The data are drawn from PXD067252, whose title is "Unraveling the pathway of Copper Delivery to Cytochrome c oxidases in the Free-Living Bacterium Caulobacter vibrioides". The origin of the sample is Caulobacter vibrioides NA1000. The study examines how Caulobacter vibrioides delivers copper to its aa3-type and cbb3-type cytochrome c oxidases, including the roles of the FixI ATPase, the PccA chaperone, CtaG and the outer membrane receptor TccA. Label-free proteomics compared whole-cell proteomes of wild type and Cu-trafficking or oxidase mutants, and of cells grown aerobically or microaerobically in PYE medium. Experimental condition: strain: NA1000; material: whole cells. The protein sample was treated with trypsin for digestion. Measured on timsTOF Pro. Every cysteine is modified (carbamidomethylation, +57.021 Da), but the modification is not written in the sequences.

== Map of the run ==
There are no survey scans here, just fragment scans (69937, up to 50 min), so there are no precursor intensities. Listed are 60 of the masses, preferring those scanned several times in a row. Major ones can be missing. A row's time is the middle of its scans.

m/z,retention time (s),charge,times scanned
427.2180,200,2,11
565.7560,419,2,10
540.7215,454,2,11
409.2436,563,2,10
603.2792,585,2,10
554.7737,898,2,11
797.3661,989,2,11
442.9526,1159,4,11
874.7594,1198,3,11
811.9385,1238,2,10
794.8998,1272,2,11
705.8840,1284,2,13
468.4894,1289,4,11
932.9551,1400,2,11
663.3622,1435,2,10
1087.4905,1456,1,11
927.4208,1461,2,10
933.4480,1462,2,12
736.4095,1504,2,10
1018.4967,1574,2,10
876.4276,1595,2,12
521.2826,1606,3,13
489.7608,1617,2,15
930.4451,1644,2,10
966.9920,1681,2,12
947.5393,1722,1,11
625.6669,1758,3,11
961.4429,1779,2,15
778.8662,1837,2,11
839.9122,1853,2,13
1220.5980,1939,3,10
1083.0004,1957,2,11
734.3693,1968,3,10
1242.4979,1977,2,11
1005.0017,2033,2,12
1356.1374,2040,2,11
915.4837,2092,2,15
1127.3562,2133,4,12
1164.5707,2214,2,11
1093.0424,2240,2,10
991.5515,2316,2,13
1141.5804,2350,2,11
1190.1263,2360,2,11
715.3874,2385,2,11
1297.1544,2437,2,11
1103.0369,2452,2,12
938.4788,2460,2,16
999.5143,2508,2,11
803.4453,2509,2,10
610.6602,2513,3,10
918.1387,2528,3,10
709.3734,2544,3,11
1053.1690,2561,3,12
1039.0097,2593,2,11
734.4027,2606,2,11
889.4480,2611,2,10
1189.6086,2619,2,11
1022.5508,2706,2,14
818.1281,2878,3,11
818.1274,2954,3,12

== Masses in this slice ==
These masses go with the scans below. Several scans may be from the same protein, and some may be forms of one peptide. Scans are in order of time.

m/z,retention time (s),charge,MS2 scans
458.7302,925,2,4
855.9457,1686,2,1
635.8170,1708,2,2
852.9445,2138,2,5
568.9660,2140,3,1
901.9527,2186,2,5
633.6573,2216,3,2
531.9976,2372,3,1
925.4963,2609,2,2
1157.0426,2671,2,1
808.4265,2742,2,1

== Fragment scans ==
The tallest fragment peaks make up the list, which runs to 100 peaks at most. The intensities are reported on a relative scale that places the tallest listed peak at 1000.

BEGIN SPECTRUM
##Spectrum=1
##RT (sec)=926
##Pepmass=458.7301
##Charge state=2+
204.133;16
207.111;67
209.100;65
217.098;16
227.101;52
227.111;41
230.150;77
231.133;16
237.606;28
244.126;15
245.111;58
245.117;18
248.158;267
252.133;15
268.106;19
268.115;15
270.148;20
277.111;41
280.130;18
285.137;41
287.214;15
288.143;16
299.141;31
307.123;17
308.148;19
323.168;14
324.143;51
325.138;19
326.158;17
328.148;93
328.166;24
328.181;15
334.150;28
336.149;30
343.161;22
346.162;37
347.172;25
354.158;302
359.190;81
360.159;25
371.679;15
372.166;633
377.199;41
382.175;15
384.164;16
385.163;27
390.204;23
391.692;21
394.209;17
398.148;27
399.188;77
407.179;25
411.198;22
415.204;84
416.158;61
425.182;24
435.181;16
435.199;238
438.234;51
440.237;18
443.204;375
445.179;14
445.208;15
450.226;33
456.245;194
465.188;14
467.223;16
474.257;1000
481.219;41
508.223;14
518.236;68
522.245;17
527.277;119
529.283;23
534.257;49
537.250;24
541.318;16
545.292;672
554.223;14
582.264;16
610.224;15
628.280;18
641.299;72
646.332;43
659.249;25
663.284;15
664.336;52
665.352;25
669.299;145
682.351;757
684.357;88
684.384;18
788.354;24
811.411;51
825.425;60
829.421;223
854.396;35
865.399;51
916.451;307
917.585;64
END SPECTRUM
Candidate peptides:
1) SFHAPETK, 99%
Protein: NADPH--hemoprotein reductase (CCNA_03159, A0A0H3CBK6)
Assigned peaks:
474.257: y4
682.351: y6
545.292: y5
372.166: b3
443.204: b4
916.451: parent
354.158: b3-H2O
248.158: y2
435.199: HAPE internal
829.421: y7
456.245: y4-H2O
669.299: b6
527.277: y5-H2O
328.148: PET internal
359.190: y3-H2O
399.188: APET internal
230.150: y2-H2O
641.299: a6
207.111: a2
664.336: y6-H2O
227.101: PE internal
811.411: y7-H2O
377.199: y3
522.245: b5-H2O
231.133: y2-NH3
217.098: b2-H2O

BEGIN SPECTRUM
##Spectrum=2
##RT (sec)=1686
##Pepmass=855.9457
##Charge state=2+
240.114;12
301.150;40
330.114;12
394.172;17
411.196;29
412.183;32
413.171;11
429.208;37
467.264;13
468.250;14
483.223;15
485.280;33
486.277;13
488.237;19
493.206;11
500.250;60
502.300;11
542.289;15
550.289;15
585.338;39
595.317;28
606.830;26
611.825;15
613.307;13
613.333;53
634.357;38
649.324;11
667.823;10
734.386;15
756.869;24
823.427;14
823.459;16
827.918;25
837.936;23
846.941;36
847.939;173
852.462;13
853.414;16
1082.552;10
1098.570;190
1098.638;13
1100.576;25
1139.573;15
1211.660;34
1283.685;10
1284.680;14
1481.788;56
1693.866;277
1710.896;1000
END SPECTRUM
Candidate peptides:
1) QTAQALPTHEQFIAR, 90%
Protein: Tryptophan halogenase (CCNA_02898, A0A0H3CA91)
Assigned peaks:
1710.896: parent
1098.570: y9
500.250: b5
1481.788: y13
613.333: b6
301.150: b3
585.338: a6
634.357: y5
429.208: b4
846.941: parent-H2O 2+
1211.660: y10
412.183: b4-NH3
411.196: b4-H2O
595.317: b6-H2O
483.223: b5-NH3
667.823: b12-H2O 2+

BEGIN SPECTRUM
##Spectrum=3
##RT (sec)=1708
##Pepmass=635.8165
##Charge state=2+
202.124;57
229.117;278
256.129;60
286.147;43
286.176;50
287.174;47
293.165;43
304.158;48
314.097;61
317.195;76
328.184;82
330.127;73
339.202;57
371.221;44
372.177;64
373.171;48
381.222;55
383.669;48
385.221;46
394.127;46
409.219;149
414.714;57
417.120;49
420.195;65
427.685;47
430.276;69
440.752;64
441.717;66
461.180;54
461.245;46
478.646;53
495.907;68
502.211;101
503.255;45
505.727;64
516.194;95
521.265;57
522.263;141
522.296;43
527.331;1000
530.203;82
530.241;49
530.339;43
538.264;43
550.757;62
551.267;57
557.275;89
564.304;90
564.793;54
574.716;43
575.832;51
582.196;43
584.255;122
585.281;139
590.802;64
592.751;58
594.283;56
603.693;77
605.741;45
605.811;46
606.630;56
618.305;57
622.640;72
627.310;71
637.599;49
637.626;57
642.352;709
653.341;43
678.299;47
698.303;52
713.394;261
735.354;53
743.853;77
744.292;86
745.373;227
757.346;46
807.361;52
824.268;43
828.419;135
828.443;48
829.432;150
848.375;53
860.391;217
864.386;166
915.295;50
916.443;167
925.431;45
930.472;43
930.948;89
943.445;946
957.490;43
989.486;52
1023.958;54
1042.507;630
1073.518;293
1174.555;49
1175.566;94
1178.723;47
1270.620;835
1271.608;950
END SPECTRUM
Candidate peptides:
1) VEVDDADPAALR, 99%
Protein: NADPH--hemoprotein reductase (CCNA_03159, A0A0H3CBK6)
Assigned peaks:
527.331: y5
943.445: y9
1270.620: parent
642.352: y6
1042.507: y10
229.117: b2
713.394: y7
828.419: y8
744.292: b7
328.184: b3
330.127: VDD internal
627.310: parent-NH3 2+
430.276: y4
414.714: y8 2+
925.431: y9-H2O

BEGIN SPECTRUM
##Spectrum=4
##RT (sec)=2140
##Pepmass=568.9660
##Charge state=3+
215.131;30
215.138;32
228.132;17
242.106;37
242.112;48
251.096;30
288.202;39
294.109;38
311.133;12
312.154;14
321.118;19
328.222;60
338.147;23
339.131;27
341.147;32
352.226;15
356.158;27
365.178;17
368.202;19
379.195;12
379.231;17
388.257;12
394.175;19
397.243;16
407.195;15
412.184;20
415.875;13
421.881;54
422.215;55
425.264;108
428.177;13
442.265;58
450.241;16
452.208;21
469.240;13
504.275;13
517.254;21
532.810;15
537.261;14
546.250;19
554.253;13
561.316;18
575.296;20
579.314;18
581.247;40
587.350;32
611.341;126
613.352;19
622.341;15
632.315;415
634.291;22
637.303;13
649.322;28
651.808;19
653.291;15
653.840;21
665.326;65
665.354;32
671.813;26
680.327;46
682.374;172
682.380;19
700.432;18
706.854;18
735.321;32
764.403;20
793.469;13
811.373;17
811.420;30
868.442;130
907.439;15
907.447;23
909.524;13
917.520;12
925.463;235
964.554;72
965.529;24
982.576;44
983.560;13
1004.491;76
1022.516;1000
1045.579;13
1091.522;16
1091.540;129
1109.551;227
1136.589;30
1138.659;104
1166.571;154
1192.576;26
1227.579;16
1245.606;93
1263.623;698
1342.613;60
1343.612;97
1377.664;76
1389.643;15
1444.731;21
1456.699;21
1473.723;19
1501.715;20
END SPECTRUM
Candidate peptides:
1) TLLNPGSPGGEAWHLR, 65%
2) TLLNPGSPGGEAWHIR, 30%
The sequence fits with Ile and with Leu.
Protein: NADPH--hemoprotein reductase (CCNA_03159, A0A0H3CBK6)
Assigned peaks (top candidate):
1022.516: y9
1263.623: y12
632.315: y12 2+
925.463: y8
1109.551: y10
1166.571: y11
868.442: y7
1091.540: y10-H2O
611.341: y4
425.264: y3
1245.606: y12-H2O
1377.664: y13
328.222: b3
442.265: b4
242.112: PGS internal
680.327: y13-H2O 2+
288.202: y2
341.147: PGGE internal
215.138: b2
811.420: y6
356.158: NPGS internal
907.447: y8-H2O
412.184: PGGEA internal
1473.723: y14-NH3
682.380: y5
579.314: b6-NH3

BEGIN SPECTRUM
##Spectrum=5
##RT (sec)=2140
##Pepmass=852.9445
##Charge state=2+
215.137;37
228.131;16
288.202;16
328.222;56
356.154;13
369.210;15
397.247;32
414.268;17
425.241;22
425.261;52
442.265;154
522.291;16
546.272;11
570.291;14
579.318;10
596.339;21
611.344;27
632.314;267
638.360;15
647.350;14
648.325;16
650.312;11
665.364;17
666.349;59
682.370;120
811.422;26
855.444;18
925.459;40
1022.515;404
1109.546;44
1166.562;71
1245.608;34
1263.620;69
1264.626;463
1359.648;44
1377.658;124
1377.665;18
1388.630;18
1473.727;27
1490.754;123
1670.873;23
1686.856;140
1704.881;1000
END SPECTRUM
Candidate peptides:
1) TLLNPGSPGGEAWHLR, 65%
2) TLLNPGSPGGEAWHIR, 30%
The sequence fits with Ile and with Leu.
Protein: NADPH--hemoprotein reductase (CCNA_03159, A0A0H3CBK6)
Assigned peaks (top candidate):
1704.881: parent
1022.515: y9
632.314: y12 2+
442.265: b4
1490.754: y14
682.370: y5
1166.562: y11
1263.620: y12
666.349: b7-NH3
328.222: b3
425.261: y3
1359.648: y13-H2O
1109.546: y10
925.459: y8
215.137: b2
1245.608: y12-H2O
1473.727: y14-NH3
611.344: y4
811.422: y6
425.241: b4-NH3
596.339: b6
1377.665: y13
414.268: a4
665.364: b7-H2O
522.291: b5-NH3
288.202: y2
356.154: NPGS internal
546.272: y10-H2O 2+
579.318: b6-NH3

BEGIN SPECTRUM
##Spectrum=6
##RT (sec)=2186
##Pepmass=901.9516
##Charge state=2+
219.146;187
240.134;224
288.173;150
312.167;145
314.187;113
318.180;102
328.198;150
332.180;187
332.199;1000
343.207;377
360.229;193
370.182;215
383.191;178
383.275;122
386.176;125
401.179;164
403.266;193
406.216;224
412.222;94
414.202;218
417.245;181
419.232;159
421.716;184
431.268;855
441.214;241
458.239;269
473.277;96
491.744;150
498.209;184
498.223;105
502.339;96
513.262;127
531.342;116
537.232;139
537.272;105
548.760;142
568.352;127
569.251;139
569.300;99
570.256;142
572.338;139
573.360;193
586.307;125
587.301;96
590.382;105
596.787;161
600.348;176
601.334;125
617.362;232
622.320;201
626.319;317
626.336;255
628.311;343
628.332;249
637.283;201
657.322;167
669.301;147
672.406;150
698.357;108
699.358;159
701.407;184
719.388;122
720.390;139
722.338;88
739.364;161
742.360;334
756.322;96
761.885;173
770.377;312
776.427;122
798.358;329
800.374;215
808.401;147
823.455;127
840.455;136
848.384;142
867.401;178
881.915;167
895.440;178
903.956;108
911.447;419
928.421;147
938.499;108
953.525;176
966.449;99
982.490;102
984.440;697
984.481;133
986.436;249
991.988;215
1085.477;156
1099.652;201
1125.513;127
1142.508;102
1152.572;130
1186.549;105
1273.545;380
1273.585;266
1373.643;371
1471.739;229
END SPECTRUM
Candidate peptides:
1) ALFVVSTTGEGDAPDPAR, 99%
Protein: NADPH--hemoprotein reductase (CCNA_03159, A0A0H3CBK6)
Assigned peaks:
332.199: b3
431.268: b4
984.440: y10
343.207: y3
798.358: y8
626.319: y6
458.239: y4
1273.585: y13
441.214: y4-NH3
617.362: b6
637.283: y13 2+
360.229: LFV internal
1085.477: y11
314.187: b3-H2O
537.272: y5-H2O
1186.549: y12

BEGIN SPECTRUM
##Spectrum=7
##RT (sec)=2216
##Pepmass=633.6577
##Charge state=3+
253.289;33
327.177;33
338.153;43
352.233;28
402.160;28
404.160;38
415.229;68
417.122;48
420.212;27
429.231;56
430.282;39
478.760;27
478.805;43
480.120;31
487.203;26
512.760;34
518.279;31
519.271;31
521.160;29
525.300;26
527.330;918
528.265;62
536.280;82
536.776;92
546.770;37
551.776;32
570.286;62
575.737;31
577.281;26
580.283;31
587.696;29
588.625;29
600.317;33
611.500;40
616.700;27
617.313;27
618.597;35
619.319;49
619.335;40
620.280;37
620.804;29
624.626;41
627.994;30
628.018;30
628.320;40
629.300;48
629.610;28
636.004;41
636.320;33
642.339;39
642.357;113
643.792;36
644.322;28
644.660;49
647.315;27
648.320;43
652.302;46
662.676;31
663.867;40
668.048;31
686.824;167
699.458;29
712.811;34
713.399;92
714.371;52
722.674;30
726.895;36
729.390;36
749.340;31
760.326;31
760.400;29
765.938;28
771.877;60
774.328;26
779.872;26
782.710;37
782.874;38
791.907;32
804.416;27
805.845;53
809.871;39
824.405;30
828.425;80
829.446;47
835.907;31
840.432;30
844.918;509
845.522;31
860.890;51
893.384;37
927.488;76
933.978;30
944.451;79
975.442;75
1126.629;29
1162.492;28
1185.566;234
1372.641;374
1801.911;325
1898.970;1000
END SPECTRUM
Relative to scan 3, this peptide measures about 628.33 Da heavier. Recurring here: scan 3's y4, y5, y6, y7 and y8. Shifted by that mass: scan 3's b7 to 1372.641 (b12 here).
Candidate peptides:
1) PLFDRVEVDDADPAALR, 99%
Protein: NADPH--hemoprotein reductase (CCNA_03159, A0A0H3CBK6)
Assigned peaks:
1898.970: parent
527.330: y5
844.918: y15 2+
1372.641: b12
1801.911: y16
686.824: b12 2+
642.357: y6
713.399: y7
536.280: b9 2+
828.425: y8
429.231: b7 2+
430.282: y4
512.760: y10-H2O 2+
835.907: y15-H2O 2+
840.432: b7-NH3
620.804: b11-NH3 2+
478.760: b8 2+
577.281: y11-H2O 2+

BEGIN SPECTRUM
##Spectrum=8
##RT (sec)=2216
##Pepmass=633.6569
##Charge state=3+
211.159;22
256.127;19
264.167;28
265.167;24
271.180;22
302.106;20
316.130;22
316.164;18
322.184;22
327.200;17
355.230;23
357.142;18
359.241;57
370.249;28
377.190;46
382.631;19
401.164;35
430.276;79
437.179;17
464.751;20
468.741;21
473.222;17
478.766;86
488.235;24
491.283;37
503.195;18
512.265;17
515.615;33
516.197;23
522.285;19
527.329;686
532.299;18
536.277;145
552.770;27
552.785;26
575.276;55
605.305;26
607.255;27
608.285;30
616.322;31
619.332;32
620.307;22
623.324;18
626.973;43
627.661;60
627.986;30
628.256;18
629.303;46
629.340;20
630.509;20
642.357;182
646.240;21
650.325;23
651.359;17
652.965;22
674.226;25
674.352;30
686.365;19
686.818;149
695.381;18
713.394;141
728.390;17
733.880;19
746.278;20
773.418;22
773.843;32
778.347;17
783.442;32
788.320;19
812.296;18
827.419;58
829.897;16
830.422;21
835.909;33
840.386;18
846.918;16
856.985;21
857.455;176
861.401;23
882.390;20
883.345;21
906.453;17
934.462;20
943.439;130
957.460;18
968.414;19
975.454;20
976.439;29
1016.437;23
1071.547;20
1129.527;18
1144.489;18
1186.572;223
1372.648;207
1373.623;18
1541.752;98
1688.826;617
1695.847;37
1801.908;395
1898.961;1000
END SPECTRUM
The same precursor as scan 7 and at about the same time. Shared peaks include that scan's b9 2+, b12, b12 2+, y4, y5, y6, y7 and y16.
Candidate peptides:
1) PLFDRVEVDDADPAALR, 99%
Protein: NADPH--hemoprotein reductase (CCNA_03159, A0A0H3CBK6)
Assigned peaks:
1898.961: parent
527.329: y5
1688.826: y15
1801.908: y16
1186.572: b10
1372.648: b12
642.357: y6
857.455: b7
686.818: b12 2+
536.277: b9 2+
713.394: y7
943.439: y9
1541.752: y14
478.766: b8 2+
430.276: y4
627.661: parent-H2O 3+
359.241: y3
629.303: b11 2+
401.164: VDDA internal
835.909: y15-H2O 2+
627.986: parent-NH3 3+
264.167: y5 2+
620.307: b11-H2O 2+
271.180: y2-NH3
629.340: b5
1071.547: b9
695.381: y7-H2O

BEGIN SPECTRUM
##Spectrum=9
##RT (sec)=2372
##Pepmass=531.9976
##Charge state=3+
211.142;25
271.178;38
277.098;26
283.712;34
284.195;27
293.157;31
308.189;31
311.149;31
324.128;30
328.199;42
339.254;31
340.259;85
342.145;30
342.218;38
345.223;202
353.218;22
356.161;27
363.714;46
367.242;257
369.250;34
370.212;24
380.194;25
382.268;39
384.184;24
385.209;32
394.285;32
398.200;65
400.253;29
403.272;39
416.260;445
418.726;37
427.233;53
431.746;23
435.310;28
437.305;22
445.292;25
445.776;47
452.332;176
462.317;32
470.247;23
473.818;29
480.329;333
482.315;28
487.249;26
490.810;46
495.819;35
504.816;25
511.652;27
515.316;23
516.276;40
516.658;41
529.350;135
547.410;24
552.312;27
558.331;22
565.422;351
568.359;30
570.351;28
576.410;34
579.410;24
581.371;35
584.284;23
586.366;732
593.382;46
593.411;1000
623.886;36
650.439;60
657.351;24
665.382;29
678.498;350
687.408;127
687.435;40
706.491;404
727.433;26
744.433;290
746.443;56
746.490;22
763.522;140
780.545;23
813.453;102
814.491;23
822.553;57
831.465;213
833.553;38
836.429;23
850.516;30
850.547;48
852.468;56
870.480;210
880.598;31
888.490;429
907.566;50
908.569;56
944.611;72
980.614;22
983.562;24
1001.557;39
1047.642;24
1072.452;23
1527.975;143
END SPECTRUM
Candidate peptides:
1) RPLILIGSGTGLAGLR, 99%
Protein: NADPH--hemoprotein reductase (CCNA_03159, A0A0H3CBK6)
Assigned peaks:
593.411: b5
586.366: y6
416.260: y4
888.490: y10
706.491: b6
678.498: a6
480.329: b4
744.433: y8
367.242: b3
831.465: y9
870.480: y10-H2O
345.223: y3
452.332: a4
763.522: b7
529.350: y5
687.408: y7
813.453: y9-H2O
340.259: LIL internal
822.553: a8
908.569: b9 13C
907.566: b9
850.547: b8
445.776: b9-NH3 2+
363.714: y8-H2O 2+
328.199: y3-NH3
1001.557: y11
382.268: b7 2+
271.178: y2-NH3
462.317: b4-H2O
339.254: a3
284.195: LIG internal
211.142: PL internal
504.816: b10 2+
445.292: b9-H2O 2+
983.562: y11-H2O
1047.642: b11-H2O
746.490: b7-NH3

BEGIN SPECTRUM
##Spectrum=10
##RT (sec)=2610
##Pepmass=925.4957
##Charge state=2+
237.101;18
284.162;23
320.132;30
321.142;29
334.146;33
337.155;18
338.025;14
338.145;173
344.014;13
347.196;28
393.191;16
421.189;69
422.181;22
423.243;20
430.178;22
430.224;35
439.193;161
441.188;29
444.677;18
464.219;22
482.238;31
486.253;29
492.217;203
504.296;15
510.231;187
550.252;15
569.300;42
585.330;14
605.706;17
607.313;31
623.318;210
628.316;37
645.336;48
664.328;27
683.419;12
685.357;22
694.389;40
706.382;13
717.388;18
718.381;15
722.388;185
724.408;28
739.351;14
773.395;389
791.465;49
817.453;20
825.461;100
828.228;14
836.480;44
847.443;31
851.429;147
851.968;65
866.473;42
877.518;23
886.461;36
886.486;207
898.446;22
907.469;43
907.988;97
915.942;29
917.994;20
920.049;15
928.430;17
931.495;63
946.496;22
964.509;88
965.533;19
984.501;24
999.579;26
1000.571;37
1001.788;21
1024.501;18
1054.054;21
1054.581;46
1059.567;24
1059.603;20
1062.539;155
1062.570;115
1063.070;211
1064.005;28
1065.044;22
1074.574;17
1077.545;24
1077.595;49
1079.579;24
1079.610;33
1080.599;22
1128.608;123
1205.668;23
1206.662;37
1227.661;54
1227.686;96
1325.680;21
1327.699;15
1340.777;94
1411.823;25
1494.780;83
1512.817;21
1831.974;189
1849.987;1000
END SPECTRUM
Candidate peptides:
1) EAHTALVEILGAPMLER, 99%
Protein: NADPH--hemoprotein reductase (CCNA_03159, A0A0H3CBK6)
Assigned peaks:
1849.987: parent
773.395: y7
623.318: b6
886.486: y8
492.217: b5-H2O
510.231: b5
722.388: b7
338.145: b3
439.193: b4
851.429: b8
1128.608: y10
825.461: y15 2+
1227.686: y11
1340.777: y12
964.509: b9
421.189: b4-H2O
851.968: y16-H2O 2+
1077.595: b10
645.336: y5
694.389: a7
628.316: y5-NH3
482.238: a5
320.132: b3-H2O
999.579: y9
1411.823: y13
1059.567: b10-H2O
1205.668: b12
946.496: b9-H2O
1512.817: y14
717.388: b14 2+

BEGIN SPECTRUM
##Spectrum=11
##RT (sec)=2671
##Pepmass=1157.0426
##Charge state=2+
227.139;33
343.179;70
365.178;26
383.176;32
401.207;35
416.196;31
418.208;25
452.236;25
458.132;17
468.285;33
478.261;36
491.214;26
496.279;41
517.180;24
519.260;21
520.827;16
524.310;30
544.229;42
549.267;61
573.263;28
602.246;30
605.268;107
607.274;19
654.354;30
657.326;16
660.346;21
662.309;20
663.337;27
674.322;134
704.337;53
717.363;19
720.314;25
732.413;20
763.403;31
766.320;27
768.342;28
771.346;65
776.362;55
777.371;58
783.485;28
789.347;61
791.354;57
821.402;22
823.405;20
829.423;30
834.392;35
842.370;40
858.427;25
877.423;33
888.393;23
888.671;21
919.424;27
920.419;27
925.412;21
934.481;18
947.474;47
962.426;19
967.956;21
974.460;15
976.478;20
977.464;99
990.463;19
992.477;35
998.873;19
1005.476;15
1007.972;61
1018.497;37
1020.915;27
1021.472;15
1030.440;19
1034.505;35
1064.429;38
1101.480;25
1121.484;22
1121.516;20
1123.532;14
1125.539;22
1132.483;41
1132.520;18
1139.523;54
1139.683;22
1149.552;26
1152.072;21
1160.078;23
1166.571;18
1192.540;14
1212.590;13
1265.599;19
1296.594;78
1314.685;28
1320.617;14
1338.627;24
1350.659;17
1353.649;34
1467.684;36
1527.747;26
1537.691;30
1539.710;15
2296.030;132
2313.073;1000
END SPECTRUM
Candidate peptides:
1) EGITICDATSAAFAQDLDWTK, 90%
Protein: phosphoserine transaminase (CCNA_03323, A0A0H3CCZ2)
Assigned peaks:
2313.073: parent
674.322: b6
771.346: b7-H2O
789.347: b7
549.267: y4
777.371: y6
496.279: b5-H2O
842.370: b8-H2O
401.207: b4
1101.480: b11-H2O
888.393: y7-NH3
976.478: y8
1265.599: y11
1030.440: b10-H2O
1123.532: y9
Probably co-isolated: DFVWGVATAAFQTEGSQTADGR/2 at m/z 1157.54, with y4 418.208, b6 704.337, b10 1018.497, y15 1539.710

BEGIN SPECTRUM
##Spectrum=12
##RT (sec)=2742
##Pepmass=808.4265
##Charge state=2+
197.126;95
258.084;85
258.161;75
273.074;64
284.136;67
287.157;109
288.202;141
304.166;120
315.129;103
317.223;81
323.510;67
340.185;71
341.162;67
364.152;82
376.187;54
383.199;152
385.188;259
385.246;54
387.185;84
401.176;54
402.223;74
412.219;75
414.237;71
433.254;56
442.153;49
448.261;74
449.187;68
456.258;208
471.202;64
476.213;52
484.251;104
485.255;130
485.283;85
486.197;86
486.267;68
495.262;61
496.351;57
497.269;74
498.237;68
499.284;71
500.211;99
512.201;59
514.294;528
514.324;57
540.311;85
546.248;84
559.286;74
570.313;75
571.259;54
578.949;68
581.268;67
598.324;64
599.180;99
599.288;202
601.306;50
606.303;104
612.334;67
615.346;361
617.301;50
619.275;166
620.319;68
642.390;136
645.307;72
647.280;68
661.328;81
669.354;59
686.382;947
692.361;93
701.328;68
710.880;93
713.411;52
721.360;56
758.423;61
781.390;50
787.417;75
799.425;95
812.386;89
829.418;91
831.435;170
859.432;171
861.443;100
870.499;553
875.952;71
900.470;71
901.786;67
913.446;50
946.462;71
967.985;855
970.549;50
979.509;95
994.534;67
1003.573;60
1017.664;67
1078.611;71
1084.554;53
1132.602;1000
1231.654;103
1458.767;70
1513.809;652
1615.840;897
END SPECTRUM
Candidate peptides:
1) TPWVDFLAATPEIR, 99%
Protein: phosphoserine transaminase (CCNA_03323, A0A0H3CCZ2)
Assigned peaks:
1132.602: y10
686.382: y6
1615.840: parent
870.499: y8
514.294: y4
615.346: y5
385.188: b3
456.258: a4
599.288: b5
859.432: b7
831.435: a7
288.202: y2
484.251: b4
1231.654: y11
799.425: parent-H2O 2+
497.269: y4-NH3
340.185: PEI internal
498.237: PWVD internal
581.268: b5-H2O
598.324: y5-NH3
669.354: y6-NH3
376.187: DFL internal
1084.554: b10-H2O

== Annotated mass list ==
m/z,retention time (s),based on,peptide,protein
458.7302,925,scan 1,SFHAPETK,NADPH--hemoprotein reductase (A0A0H3CBK6)
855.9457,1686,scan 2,QTAQALPTHEQFIAR,Tryptophan halogenase (A0A0H3CA91)
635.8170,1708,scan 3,VEVDDADPAALR,NADPH--hemoprotein reductase (A0A0H3CBK6)
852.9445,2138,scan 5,TLLNPGSPGGEAWHLR (I or L uncertain),NADPH--hemoprotein reductase (A0A0H3CBK6)
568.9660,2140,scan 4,TLLNPGSPGGEAWHLR (I or L uncertain),NADPH--hemoprotein reductase (A0A0H3CBK6)
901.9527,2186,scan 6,ALFVVSTTGEGDAPDPAR,NADPH--hemoprotein reductase (A0A0H3CBK6)
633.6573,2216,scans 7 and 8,PLFDRVEVDDADPAALR,NADPH--hemoprotein reductase (A0A0H3CBK6)
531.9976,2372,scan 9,RPLILIGSGTGLAGLR,NADPH--hemoprotein reductase (A0A0H3CBK6)
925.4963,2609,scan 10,EAHTALVEILGAPMLER,NADPH--hemoprotein reductase (A0A0H3CBK6)
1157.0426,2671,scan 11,EGITICDATSAAFAQDLDWTK,phosphoserine transaminase (A0A0H3CCZ2)
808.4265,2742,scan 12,TPWVDFLAATPEIR,phosphoserine transaminase (A0A0H3CCZ2)

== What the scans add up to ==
- Scans 1, 3, 4, 5, 6, 7, 8, 9 and 10: 7 peptides of NADPH--hemoprotein reductase (CCNA_03159, A0A0H3CBK6). These scans cover residues 103-120, 169-185, 217-232, 361-384 and 476-492 of its 504 residues.
- Scans 11 and 12: 2 peptides of phosphoserine transaminase (CCNA_03323, A0A0H3CCZ2). These scans cover residues 165-185 and 297-310 of its 396 residues.